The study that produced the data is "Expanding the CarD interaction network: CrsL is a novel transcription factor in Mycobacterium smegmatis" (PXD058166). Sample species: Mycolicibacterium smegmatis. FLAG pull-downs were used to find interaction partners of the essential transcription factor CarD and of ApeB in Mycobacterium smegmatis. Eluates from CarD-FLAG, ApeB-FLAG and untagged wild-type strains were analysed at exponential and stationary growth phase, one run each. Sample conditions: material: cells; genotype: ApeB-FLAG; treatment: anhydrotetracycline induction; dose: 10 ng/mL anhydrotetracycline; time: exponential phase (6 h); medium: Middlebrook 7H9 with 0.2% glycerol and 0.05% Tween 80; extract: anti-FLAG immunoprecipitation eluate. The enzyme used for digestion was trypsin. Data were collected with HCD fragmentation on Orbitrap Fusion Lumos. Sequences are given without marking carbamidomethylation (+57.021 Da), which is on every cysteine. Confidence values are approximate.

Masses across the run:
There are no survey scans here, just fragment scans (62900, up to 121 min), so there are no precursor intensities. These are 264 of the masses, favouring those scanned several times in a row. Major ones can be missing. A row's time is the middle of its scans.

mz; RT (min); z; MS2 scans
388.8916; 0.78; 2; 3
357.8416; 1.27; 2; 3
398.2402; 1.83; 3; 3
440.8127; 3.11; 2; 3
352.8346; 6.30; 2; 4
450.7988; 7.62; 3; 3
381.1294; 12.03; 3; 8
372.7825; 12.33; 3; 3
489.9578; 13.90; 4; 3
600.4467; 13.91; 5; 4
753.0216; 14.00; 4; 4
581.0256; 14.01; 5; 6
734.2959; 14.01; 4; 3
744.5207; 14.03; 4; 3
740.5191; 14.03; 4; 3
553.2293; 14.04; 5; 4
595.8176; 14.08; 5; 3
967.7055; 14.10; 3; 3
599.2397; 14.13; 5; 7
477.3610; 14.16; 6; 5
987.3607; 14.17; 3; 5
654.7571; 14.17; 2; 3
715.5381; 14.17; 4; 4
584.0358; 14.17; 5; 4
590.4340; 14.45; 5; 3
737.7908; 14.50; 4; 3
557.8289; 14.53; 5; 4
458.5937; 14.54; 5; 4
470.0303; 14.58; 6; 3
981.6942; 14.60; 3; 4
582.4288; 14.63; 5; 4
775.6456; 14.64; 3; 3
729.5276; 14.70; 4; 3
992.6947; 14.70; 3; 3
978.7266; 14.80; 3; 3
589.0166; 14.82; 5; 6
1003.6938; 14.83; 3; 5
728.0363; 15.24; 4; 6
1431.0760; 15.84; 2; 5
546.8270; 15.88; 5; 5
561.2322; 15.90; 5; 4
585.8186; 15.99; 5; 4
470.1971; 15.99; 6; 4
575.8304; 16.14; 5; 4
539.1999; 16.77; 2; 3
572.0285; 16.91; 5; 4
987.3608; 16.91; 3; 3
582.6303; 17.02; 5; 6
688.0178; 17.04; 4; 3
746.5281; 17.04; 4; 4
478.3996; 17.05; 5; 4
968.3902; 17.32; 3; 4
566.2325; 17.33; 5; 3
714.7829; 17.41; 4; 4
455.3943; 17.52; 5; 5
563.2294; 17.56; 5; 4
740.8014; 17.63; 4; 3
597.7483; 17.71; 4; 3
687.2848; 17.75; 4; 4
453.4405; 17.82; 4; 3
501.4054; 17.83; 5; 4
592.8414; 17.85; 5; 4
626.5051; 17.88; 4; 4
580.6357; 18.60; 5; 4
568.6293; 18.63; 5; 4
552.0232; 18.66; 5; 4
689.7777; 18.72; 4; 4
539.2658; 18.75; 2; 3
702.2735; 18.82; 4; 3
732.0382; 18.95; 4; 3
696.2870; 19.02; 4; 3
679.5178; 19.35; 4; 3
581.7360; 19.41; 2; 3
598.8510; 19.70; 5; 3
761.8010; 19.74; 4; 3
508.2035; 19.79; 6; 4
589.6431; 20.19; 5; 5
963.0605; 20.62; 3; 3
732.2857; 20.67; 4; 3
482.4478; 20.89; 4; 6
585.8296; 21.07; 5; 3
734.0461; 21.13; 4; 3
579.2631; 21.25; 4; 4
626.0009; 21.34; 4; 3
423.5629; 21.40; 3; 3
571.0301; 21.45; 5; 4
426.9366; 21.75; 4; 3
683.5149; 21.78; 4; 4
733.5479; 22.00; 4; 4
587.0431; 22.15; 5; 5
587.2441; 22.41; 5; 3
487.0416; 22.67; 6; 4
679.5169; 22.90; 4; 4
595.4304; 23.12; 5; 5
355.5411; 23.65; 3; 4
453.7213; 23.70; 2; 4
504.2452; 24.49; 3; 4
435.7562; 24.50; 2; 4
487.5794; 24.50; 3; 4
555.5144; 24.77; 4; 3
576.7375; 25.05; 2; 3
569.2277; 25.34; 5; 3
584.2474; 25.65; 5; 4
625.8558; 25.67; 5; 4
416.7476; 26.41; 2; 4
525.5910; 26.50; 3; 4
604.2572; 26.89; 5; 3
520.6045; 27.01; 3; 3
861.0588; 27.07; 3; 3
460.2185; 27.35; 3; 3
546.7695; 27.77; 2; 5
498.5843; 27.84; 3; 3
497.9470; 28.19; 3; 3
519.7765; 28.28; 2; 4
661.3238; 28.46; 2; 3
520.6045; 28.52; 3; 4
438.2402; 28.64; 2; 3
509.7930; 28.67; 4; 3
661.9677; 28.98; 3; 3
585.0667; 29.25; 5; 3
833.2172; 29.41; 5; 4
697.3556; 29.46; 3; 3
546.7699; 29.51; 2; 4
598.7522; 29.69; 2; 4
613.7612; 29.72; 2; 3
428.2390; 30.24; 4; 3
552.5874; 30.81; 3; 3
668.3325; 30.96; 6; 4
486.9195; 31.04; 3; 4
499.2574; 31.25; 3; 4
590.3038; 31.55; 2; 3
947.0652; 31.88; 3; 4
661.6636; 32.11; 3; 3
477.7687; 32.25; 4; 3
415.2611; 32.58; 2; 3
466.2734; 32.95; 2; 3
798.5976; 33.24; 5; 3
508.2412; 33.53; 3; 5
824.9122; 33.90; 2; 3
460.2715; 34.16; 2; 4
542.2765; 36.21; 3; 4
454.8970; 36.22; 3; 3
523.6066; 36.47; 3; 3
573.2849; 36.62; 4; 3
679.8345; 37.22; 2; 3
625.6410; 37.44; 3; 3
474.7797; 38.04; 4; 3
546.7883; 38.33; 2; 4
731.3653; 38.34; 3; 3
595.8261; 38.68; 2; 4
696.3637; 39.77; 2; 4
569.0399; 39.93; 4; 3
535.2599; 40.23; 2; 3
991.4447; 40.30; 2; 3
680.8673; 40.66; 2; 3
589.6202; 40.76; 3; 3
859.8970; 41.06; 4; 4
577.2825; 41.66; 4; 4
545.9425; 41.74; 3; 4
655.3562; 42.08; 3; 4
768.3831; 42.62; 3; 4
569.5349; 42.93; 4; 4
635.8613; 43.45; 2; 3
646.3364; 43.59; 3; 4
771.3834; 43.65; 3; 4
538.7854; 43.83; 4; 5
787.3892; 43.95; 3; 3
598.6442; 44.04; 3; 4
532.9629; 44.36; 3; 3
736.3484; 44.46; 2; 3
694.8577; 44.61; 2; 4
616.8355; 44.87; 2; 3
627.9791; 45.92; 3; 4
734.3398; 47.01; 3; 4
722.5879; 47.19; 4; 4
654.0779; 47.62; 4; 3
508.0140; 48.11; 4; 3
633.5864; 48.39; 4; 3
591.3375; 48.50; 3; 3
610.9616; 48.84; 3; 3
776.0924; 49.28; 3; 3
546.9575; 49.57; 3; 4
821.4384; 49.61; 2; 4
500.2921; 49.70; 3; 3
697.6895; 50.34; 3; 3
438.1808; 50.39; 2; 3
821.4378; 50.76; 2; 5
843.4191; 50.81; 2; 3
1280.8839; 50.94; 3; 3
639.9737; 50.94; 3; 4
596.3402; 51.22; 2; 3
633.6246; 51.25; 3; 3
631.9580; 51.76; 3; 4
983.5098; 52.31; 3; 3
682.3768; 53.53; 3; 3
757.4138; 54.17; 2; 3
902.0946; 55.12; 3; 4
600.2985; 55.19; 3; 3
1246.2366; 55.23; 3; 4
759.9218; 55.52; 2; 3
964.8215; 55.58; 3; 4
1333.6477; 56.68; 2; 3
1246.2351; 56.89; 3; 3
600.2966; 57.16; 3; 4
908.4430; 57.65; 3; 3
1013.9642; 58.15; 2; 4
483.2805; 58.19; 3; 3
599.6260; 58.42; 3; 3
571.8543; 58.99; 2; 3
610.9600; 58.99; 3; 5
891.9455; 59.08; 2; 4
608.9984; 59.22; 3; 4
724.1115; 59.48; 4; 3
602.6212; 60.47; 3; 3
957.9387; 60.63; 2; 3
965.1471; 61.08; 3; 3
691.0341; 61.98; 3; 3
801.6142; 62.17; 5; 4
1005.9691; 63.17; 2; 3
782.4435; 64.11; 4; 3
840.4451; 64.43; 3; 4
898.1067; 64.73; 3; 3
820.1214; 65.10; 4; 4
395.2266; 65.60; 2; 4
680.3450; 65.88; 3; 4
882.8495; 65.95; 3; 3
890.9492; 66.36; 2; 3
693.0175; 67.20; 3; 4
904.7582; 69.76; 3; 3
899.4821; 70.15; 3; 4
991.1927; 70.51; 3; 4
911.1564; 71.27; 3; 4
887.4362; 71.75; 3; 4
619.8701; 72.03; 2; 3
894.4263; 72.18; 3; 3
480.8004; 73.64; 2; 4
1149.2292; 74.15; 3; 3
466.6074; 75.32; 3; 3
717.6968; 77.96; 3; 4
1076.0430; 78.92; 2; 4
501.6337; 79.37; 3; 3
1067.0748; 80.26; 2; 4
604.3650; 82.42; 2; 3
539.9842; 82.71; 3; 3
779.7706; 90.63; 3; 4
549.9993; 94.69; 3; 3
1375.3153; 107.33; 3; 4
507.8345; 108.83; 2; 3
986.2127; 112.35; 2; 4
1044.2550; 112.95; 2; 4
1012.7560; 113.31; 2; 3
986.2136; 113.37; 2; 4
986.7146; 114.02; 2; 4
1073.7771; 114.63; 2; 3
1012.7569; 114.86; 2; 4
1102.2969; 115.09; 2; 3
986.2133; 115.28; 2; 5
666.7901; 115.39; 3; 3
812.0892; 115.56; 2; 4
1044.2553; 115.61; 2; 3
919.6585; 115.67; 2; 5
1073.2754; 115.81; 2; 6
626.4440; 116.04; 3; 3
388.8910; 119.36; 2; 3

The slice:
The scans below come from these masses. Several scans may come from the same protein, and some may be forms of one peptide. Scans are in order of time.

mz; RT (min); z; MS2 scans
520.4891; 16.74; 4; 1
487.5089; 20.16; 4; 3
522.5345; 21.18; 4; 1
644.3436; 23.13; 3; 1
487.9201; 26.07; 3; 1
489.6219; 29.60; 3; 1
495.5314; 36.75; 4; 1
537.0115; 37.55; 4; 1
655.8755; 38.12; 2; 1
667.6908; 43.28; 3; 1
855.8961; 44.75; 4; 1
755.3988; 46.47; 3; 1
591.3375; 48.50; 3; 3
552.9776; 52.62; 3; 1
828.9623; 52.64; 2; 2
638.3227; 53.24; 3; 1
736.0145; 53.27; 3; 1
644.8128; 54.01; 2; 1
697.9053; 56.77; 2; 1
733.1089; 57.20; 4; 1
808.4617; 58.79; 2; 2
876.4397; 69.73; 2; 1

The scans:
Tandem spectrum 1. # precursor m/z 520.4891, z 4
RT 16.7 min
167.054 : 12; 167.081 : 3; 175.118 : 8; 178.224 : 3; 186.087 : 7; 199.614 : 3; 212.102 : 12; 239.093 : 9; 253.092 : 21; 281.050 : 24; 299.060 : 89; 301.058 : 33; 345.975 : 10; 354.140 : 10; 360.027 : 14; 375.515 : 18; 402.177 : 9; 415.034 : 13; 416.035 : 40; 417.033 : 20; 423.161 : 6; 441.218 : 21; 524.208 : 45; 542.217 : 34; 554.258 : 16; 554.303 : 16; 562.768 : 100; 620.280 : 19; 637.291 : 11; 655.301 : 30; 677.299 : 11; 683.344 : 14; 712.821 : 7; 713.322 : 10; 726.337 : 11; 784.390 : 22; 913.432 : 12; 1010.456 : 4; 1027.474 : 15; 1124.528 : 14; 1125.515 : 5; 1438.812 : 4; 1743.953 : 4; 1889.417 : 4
Peak annotations:
562.768  y_9++
524.208  b_5-H2O
542.217  b_5
655.301  b_6
784.390  y_6
441.218  y_3
253.092  b_2
620.280  y_10++
375.515  y_9+++
554.258  y_9-NH3++
554.303  y_4
1027.474  y_8
683.344  y_5
1124.528  y_9
913.432  y_7
212.102  int. PN
677.299  y_11++
637.291  b_6-H2O
726.337  b_7
713.322  y_12++ isotope
354.140  b_3
175.118  y_1
712.821  y_12++
186.087  int. AN
423.161  b_4-H2O
1010.456  y_8-NH3
Best hit: HDTSTLANDPNETELHER 99%
From: Fatty acid synthase (MSMEI_4637, I7GCU8)

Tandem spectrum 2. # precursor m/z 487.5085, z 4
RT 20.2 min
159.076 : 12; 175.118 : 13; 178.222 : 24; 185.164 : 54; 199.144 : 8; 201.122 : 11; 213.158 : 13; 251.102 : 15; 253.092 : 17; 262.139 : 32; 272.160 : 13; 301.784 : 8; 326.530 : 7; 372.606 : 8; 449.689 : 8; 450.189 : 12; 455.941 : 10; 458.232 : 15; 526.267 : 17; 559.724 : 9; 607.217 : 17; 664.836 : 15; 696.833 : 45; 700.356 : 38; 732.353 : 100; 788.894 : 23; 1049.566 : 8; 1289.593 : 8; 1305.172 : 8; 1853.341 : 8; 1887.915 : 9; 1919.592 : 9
Peak annotations:
732.353  y_13++
185.164  a_2
696.833  y_12++
700.356  y_13-CH4SO++
788.894  y_14++
526.267  y_14+++
458.232  y_4
664.836  y_12-CH4SO++
213.158  b_2
175.118  y_1
272.160  int. SAI
159.076  int. SA
Best hit: LVSAIAGGRPM[+15.9949]YEKPADR 90%
From: Fatty acid synthase (MSMEI_4637, I7GCU8)

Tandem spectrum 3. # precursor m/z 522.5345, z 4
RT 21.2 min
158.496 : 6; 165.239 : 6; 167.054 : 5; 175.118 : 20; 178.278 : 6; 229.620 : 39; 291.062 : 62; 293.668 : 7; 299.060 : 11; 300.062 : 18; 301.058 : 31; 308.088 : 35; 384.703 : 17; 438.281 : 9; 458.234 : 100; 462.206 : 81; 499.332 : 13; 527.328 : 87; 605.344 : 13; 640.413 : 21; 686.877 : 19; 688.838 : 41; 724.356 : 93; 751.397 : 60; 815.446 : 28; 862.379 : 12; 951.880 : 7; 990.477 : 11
Peak annotations:
458.234  y_4
724.356  y_13++
527.328  b_5
751.397  b_14++
688.838  y_12++
229.620  y_4++
815.446  b_15++
640.413  b_6
175.118  y_1
686.877  b_13++
605.344  b_12++
499.332  a_5
438.281  b_4-H2O
293.668  y_5++
Best hit: RLVSAIAGGRPMYEKPADR 90%
From: Fatty acid synthase (MSMEI_4637, I7GCU8)

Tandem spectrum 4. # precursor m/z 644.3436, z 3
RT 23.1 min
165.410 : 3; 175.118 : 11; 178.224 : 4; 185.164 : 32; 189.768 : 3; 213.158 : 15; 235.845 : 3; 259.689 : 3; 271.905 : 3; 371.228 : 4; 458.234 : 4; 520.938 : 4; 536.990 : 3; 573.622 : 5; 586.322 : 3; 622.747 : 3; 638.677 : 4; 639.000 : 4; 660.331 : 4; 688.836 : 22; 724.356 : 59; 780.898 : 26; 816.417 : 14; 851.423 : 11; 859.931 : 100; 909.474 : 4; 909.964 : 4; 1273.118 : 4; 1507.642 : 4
Compared with scan 2, this peptide measures about 16.00 Da lighter. Shared peaks include that scan's b_2, y_1 and y_4. Moved by the same mass, divided by the ion's charge: scan 2's y_12++ to 688.836, y_13++ to 724.356, y_14++ to 780.898.
Peak annotations:
859.931  y_16++
724.356  y_13++
185.164  a_2
780.898  y_14++
688.836  y_12++
213.158  b_2
816.417  y_15++
851.423  y_16-NH3++
175.118  y_1
573.622  y_16+++
371.228  b_4
909.474  y_17++
458.234  y_4
660.331  y_11++
586.322  y_5
Best hit: LVSAIAGGRPMYEKPADR 99%
From: Fatty acid synthase (MSMEI_4637, I7GCU8)

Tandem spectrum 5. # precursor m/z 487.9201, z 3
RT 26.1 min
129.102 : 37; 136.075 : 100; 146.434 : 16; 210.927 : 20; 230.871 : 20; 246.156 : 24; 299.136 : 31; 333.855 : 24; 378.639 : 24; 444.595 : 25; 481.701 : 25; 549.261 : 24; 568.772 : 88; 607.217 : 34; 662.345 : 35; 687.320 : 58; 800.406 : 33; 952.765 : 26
Peak annotations:
687.320  b_6
662.345  y_6
800.406  b_7
246.156  y_2
549.261  y_5
Best hit: RQEAAMLLSTDAR 90%
From: Fatty acid synthase (MSMEI_4637, I7GCU8)

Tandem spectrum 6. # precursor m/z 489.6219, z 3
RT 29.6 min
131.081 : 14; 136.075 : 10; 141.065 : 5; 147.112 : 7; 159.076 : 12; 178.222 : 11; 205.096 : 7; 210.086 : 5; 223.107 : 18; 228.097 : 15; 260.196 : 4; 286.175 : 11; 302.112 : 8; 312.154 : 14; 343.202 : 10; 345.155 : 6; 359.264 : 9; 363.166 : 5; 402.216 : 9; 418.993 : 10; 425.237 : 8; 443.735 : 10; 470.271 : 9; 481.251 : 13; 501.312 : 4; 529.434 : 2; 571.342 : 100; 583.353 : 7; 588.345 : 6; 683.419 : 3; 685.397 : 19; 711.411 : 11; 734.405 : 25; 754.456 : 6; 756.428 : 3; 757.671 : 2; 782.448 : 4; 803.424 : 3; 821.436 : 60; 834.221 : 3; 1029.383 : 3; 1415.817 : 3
Peak annotations:
685.397  y_6
711.411  b_6
343.202  y_6++
470.271  b_4
583.353  b_5
754.456  a_7
588.345  y_5
782.448  b_7
501.312  y_4
756.428  y_7
683.419  a_6
Best hit: RALELQAPSVVQR 90%
From: ATP synthase subunit alpha (atpA, A0R202)

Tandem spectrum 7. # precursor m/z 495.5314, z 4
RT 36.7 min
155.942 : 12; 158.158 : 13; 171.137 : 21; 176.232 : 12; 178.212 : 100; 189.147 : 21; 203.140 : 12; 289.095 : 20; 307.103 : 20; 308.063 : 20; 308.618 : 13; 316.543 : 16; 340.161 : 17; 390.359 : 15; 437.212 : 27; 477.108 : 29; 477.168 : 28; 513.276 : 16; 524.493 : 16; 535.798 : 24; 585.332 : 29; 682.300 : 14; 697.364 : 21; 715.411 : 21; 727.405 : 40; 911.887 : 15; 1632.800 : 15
Peak annotations:
727.405  y_7
585.332  y_11++
437.212  b_5
535.798  y_10++
697.364  b_7
715.411  y_13++
340.161  b_4
513.276  y_5
Best hit: APGNPLFIVSQKTLTGHAK 90%
From: Fatty acid synthase (MSMEI_4637, I7GCU8)

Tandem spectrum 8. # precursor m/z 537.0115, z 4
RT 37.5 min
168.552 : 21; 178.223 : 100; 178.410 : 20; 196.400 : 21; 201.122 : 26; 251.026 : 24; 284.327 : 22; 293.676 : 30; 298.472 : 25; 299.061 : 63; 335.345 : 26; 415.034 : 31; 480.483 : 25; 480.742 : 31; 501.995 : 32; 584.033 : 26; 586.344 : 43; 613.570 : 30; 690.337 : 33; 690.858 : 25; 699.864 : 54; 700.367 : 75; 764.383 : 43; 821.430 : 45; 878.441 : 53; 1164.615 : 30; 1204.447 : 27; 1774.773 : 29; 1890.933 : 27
Peak annotations:
700.367  y_11++ isotope
699.864  y_11++
878.441  y_14++
586.344  y_4
764.383  y_12++
293.676  y_4++
690.858  y_11-H2O++
Best hit: AASCDIEPARMELDWRPK 60%
From: NAD dependent epimerase/dehydratase family protein (MSMEG_0386, A0QPG1), if the peptide is right

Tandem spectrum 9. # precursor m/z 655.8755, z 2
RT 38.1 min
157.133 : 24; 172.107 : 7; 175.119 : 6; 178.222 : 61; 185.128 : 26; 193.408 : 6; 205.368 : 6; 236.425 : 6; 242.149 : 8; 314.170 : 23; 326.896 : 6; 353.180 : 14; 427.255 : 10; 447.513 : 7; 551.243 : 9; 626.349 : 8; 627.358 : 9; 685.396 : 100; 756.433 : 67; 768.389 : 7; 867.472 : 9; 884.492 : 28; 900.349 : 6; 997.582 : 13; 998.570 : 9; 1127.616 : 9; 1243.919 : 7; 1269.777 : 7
Relative to scan 6, the neutral mass is about 156.11 Da lighter. The peaks in common include scan 6's y_6 and y_7. Moved by the same mass: scan 6's b_4 to 314.170 (b_3 here), b_5 to 427.255 (b_4 here), b_7 to 626.349 (b_6 here).
Peak annotations:
685.396  y_6
756.433  y_7
884.492  y_8
185.128  b_2
157.133  a_2
314.170  b_3
997.582  y_9
427.255  b_4
867.472  y_8-NH3
242.149  int. LQ
626.349  b_6
175.119  y_1
Best hit: ALELQAPSVVQR 99%
From: ATP synthase subunit alpha (atpA, A0R202)

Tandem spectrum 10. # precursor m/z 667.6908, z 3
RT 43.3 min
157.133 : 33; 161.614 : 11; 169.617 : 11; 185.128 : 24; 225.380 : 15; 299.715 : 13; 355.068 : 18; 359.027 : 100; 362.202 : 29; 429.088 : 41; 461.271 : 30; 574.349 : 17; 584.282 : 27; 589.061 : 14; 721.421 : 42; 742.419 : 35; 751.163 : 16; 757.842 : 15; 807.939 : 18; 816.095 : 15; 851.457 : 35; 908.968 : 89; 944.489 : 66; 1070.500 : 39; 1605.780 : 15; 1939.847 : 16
Peak annotations:
908.968  y_17++
944.489  y_18++
721.421  y_6
1070.500  b_11
742.419  y_14++
851.457  y_16++
157.133  a_2
461.271  y_4
362.202  y_3
584.282  b_12++
185.128  b_2
807.939  y_15++
574.349  y_5
Best hit: IADSMGRAPGNPLFIVSQK 99%
From: Fatty acid synthase (MSMEI_4637, I7GCU8)

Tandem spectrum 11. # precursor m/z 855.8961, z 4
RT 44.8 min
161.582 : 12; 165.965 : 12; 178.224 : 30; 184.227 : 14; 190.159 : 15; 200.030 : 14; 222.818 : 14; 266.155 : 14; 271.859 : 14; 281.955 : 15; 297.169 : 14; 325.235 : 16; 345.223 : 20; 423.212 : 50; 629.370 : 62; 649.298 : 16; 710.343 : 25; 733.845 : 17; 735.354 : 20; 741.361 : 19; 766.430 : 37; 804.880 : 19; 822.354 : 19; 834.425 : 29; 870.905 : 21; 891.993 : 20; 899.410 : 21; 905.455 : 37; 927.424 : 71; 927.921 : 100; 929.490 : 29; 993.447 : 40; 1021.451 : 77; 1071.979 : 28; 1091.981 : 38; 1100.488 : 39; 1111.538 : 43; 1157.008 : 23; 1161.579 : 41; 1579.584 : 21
Peak annotations:
927.921  y_17++ isotope
1021.451  y_19++
927.424  y_17++
629.370  y_6
423.212  b_3
1161.579  y_10
1100.488  y_21++
1091.981  y_21-NH3++
905.455  b_8
766.430  y_7
929.490  y_8
834.425  b_7
1071.979  y_20++
735.354  b_6
345.223  y_3
804.880  y_14++
Best hit: WVHPSQVASTQGTGMGGMTSMQTMYHGNLLGR 90%
From: Fatty acid synthase (MSMEI_4637, I7GCU8)

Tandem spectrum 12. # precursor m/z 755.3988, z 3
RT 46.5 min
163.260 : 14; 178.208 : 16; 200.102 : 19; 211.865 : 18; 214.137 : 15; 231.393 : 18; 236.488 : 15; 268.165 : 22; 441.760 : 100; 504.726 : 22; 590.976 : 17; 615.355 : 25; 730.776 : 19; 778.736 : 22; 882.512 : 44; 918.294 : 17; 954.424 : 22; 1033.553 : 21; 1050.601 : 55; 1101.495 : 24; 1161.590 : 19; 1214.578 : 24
Peak annotations:
441.760  y_10++
1050.601  y_12
882.512  y_10
615.355  y_7
1101.495  b_11
1214.578  b_12
268.165  int. PGL
200.102  b_2
Best hit: AQSFADGVHTSIPAPGLGALGAAR 60%
From: Fatty acid synthase (MSMEI_4637, I7GCU8), if the peptide is right

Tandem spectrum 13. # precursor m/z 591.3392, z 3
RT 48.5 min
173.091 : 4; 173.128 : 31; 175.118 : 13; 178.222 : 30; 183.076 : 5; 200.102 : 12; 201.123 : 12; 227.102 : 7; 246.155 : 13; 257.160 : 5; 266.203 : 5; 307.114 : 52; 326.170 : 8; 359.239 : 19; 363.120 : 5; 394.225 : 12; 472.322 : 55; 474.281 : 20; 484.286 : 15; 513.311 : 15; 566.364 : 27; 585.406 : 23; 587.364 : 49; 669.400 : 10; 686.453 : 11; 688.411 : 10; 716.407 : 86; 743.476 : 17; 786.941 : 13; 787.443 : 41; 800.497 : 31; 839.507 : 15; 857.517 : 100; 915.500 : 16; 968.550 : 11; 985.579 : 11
Peak annotations:
857.517  y_9
716.407  b_6
472.322  y_4
587.364  b_5
787.443  b_7
800.497  y_8
585.406  y_5
474.281  b_4
359.239  y_3
743.476  y_7
915.500  b_8
484.286  y_10-H2O++
839.507  y_9-H2O
175.118  y_1
246.155  y_2
200.102  int. AQ
394.225  b_7++
968.550  y_10-NH3
686.453  y_6
985.579  y_10
688.411  a_6
Best hit: RLGFLEAQGGGTILLAR 90%
From: Fatty acid synthase (MSMEI_4637, I7GCU8)

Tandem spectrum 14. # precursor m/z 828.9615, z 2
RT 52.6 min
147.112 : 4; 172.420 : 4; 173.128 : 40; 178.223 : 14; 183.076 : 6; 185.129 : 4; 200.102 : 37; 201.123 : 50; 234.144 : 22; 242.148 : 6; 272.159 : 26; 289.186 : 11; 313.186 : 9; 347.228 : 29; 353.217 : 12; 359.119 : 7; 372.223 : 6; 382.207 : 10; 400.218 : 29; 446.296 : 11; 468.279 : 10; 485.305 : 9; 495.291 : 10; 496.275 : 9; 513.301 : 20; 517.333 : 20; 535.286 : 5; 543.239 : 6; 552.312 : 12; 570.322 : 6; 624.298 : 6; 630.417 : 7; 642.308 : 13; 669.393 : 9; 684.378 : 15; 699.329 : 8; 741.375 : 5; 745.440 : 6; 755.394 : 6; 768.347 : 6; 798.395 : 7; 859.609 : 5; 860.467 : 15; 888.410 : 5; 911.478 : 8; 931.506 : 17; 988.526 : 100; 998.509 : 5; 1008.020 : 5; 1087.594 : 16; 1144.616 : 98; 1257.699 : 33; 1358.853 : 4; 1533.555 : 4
Peak annotations:
988.526  y_10
1144.616  y_12
201.123  b_2
173.128  a_2
200.102  int. AQ
1257.699  y_13
400.218  b_4
347.228  y_3
272.159  b_3
234.144  y_2
517.333  y_5
513.301  b_5
931.506  y_9
1087.594  y_11
684.378  y_14-H2O++
860.467  y_8
552.312  b_6-H2O
446.296  y_4
495.291  b_5-H2O
382.207  b_4-H2O
496.275  b_5-NH3
669.393  b_7
485.305  a_5
313.186  int. LAQ
359.119  int. GADD
630.417  y_6
570.322  b_6
372.223  a_4
242.148  int. QL
745.440  y_7
185.129  int. LA
147.112  y_1
Best hit: SLAQLGVGADDIAVISK 99%
From: Fatty acid synthase (MSMEI_4637, I7GCU8)

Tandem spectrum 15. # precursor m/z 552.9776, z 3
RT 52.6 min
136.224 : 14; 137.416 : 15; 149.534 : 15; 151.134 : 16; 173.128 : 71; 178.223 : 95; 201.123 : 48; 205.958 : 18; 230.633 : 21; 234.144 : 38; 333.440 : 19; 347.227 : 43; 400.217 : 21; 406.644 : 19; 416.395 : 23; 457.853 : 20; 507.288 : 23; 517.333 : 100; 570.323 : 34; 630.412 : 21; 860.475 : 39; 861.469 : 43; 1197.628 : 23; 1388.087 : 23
The same neutral mass as scan 14, at another charge and at about the same time. Recurring here: that scan's b_2, b_4, b_6, y_2, y_3, y_5, y_6 and y_8.
Peak annotations:
517.333  y_5
173.128  a_2
201.123  b_2
347.227  y_3
860.475  y_8
234.144  y_2
570.323  b_6
630.412  y_6
400.217  b_4
Best hit: SLAQLGVGADDIAVISK 99%
From: Fatty acid synthase (MSMEI_4637, I7GCU8)

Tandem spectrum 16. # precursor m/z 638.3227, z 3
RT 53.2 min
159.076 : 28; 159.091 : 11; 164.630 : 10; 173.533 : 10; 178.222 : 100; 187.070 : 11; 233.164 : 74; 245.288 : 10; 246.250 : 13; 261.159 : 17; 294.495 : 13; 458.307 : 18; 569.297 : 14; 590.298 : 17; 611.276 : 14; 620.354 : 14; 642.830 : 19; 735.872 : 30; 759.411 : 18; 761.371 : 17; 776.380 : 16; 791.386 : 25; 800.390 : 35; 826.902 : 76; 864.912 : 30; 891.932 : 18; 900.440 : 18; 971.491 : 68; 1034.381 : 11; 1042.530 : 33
Peak annotations:
826.902  y_15++
233.164  a_2
971.491  y_8
1042.530  y_9
159.076  int. TG
891.932  y_16-NH3++
759.411  y_6
458.307  y_4
900.440  y_16++
261.159  b_2
590.298  y_10++
776.380  y_14++
187.070  int. DA
159.091  W immonium
Best hit: LFTGDVTHAPDWDAVLR 99%
From: NAD dependent epimerase/dehydratase family protein (MSMEG_0386, A0QPG1)

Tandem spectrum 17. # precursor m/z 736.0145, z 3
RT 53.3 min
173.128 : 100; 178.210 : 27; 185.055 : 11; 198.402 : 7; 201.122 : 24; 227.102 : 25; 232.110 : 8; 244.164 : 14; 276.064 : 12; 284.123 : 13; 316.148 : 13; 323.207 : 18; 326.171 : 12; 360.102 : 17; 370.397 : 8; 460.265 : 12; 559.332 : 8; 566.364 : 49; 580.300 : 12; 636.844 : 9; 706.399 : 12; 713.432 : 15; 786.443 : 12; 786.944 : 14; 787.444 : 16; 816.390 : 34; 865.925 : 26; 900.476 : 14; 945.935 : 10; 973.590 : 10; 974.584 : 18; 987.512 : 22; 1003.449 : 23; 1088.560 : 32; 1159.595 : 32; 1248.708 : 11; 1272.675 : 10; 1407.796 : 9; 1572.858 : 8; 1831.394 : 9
Peak annotations:
173.128  a_2
816.390  y_14++
1159.595  y_10
1088.560  y_9
865.925  y_15++
201.122  b_2
1003.449  y_17++
987.512  y_8
360.102  int. DDE
900.476  y_7
316.148  b_3
460.265  y_3
706.399  y_5
276.064  int. DC
580.300  y_10++
945.935  y_16++
1272.675  y_11
636.844  y_11++
559.332  y_4
Best hit: SLDCVDDELATSGHFVWVR 99%
From: Fatty acid synthase (MSMEI_4637, I7GCU8)

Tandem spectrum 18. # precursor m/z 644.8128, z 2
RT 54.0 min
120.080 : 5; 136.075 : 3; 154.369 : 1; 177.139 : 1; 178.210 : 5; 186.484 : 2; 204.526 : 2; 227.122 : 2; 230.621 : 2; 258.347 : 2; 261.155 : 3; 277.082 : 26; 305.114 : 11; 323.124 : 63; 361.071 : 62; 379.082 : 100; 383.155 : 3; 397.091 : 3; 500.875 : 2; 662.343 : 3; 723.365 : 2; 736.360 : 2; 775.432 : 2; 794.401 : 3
Peak annotations:
383.155  b_4
662.343  y_6
775.432  y_7
Best hit: [-17.0265]-QEAAMLLSTDAR 90%
From: Fatty acid synthase (MSMEI_4637, I7GCU8)

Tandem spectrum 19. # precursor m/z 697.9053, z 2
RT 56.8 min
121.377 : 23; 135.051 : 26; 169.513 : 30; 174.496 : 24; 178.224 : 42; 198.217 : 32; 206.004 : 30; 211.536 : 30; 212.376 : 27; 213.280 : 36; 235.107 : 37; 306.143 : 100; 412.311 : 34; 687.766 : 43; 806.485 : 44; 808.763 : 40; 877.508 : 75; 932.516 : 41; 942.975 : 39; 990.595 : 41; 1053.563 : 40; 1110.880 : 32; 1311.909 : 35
Peak annotations:
306.143  b_3
877.508  y_9
990.595  y_10
235.107  b_2
Best hit: YAAVIAVGYVLGAK 90%
From: Uncharacterized protein (MSMEG_4479, A0R0R3)

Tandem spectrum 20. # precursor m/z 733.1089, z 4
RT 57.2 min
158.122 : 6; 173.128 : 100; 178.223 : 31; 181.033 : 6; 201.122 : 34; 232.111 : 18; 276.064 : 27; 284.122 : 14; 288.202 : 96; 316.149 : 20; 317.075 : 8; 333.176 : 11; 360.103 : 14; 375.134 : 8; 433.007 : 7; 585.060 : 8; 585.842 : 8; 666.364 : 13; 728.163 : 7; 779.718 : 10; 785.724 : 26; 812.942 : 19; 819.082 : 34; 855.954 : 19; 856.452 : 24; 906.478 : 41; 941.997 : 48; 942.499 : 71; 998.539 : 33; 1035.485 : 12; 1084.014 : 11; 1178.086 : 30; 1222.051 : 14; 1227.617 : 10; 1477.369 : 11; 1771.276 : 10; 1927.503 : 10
Compared with scan 17, this peptide measures about 723.38 Da heavier. Recurring here: scan 17's b_2 and b_3. Moved by the same mass, divided by the ion's charge: that scan's y_10++ to 941.997 (y_16++ here), y_11++ to 998.539 (y_17++ here), y_14++ to 1178.086 (y_20++ here), y_15++ to 1227.617 (y_21++ here).
Peak annotations:
173.128  a_2
288.202  y_2
942.499  y_16++ isotope
941.997  y_16++
906.478  y_15++
201.122  b_2
998.539  y_17++
1178.086  y_20++
276.064  int. DC
785.724  y_20+++
856.452  y_14++ isotope
316.149  b_3
855.954  y_14++
360.103  int. DDE
1227.617  y_21++
375.134  int. DCV
Best hit: SLDCVDDELATSGHFVWVREPLDLR 90%
From: Fatty acid synthase (MSMEI_4637, I7GCU8)

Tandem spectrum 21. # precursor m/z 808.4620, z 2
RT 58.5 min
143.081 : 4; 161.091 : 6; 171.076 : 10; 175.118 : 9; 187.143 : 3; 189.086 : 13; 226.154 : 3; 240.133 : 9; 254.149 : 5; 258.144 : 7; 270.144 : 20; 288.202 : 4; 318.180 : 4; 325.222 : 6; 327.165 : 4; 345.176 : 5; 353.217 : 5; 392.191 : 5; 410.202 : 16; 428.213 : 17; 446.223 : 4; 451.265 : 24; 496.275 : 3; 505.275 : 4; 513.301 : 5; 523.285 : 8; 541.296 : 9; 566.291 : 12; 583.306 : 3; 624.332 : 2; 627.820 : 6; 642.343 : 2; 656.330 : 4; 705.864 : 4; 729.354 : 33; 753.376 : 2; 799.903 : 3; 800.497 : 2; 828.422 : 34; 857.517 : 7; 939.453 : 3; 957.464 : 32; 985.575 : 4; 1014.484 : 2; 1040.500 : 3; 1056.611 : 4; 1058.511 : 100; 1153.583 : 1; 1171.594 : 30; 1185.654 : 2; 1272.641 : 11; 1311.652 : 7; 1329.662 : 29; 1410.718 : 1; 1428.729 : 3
Compared with scan 13, this peptide measures about 156.09 Da lighter. The peaks in common include that scan's y_1, y_8, y_9 and y_10.
Peak annotations:
175.118  y_1
857.517  y_9
1056.611  y_11
318.180  b_3
985.575  y_10
1014.484  b_11-NH3
1185.654  y_12
800.497  y_8
Best hit: LGFLEAQGGGTILLAR 90%
From: Fatty acid synthase (MSMEI_4637, I7GCU8)
Probable co-eluting peptide: STVGTITEVYDYLR, 2+, precursor 808.91. Ions: b_2 189.086, y_2 288.202, b_4 345.176, b_5 446.223, y_3 451.265, y_4 566.291, y_5 729.354, y_6 828.422, y_7 957.464, y_8 1058.511, y_9 1171.594, y_10 1272.641, y_11 1329.662, y_12 1428.729

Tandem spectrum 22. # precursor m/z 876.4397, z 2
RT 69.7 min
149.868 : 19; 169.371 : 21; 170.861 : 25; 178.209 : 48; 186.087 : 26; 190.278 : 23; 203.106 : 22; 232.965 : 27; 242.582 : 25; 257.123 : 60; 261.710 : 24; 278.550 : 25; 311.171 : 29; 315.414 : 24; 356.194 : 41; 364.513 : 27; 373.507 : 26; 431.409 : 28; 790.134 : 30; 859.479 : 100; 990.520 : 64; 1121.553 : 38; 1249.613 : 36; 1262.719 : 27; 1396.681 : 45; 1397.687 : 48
Peak annotations:
859.479  y_7
990.520  y_8
257.123  b_4
1397.687  y_11 isotope
1396.681  y_11
356.194  b_5
1121.553  y_9
1249.613  y_10
186.087  b_3
Best hit: GGAAVFQMMGLCQILR 90%
From: Fatty acid synthase (MSMEI_4637, I7GCU8)

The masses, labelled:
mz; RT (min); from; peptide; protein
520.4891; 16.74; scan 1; HDTSTLANDPNETELHER; Fatty acid synthase (I7GCU8)
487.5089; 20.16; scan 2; LVSAIAGGRPM[+15.9949]YEKPADR; Fatty acid synthase (I7GCU8)
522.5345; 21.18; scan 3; RLVSAIAGGRPMYEKPADR; Fatty acid synthase (I7GCU8)
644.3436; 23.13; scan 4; LVSAIAGGRPMYEKPADR; Fatty acid synthase (I7GCU8)
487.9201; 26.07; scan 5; RQEAAMLLSTDAR; Fatty acid synthase (I7GCU8)
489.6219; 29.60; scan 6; RALELQAPSVVQR; atpA
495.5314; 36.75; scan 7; APGNPLFIVSQKTLTGHAK; Fatty acid synthase (I7GCU8)
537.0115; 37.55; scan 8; AASCDIEPARMELDWRPK (uncertain); NAD dependent epimerase/dehydratase family protein (A0QPG1), if the peptide is right
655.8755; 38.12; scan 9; ALELQAPSVVQR; atpA
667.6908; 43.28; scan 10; IADSMGRAPGNPLFIVSQK; Fatty acid synthase (I7GCU8)
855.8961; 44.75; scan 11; WVHPSQVASTQGTGMGGMTSMQTMYHGNLLGR; Fatty acid synthase (I7GCU8)
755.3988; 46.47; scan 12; AQSFADGVHTSIPAPGLGALGAAR (uncertain); Fatty acid synthase (I7GCU8), if the peptide is right
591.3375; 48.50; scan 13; RLGFLEAQGGGTILLAR; Fatty acid synthase (I7GCU8)
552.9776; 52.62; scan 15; SLAQLGVGADDIAVISK; Fatty acid synthase (I7GCU8)
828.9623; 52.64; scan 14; SLAQLGVGADDIAVISK; Fatty acid synthase (I7GCU8)
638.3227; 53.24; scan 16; LFTGDVTHAPDWDAVLR; NAD dependent epimerase/dehydratase family protein (A0QPG1)
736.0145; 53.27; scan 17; SLDCVDDELATSGHFVWVR; Fatty acid synthase (I7GCU8)
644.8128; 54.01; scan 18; [-17.0265]-QEAAMLLSTDAR; Fatty acid synthase (I7GCU8)
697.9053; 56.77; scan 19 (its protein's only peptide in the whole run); YAAVIAVGYVLGAK; Uncharacterized protein (A0R0R3) (rests on one peptide)
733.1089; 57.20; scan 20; SLDCVDDELATSGHFVWVREPLDLR; Fatty acid synthase (I7GCU8)
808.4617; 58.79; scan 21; LGFLEAQGGGTILLAR; Fatty acid synthase (I7GCU8)
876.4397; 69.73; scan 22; GGAAVFQMMGLCQILR; Fatty acid synthase (I7GCU8)

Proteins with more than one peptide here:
- Scans 1, 2, 3, 4, 5, 7, 10, 11, 13, 14, 15, 17, 18, 20, 21 and 22: 14 peptides of Fatty acid synthase (MSMEI_4637, I7GCU8). These scans cover residues 2672-2703, 2808-2824, 2875-2951, 2960-2984, 3040-3058 and 3068-3080 of its 3089 residues. Scan 12 may belong here too.
- Scans 6 and 9: 2 peptides of ATP synthase subunit alpha (atpA, A0R202). These scans cover residues 130-142 of its 548 residues.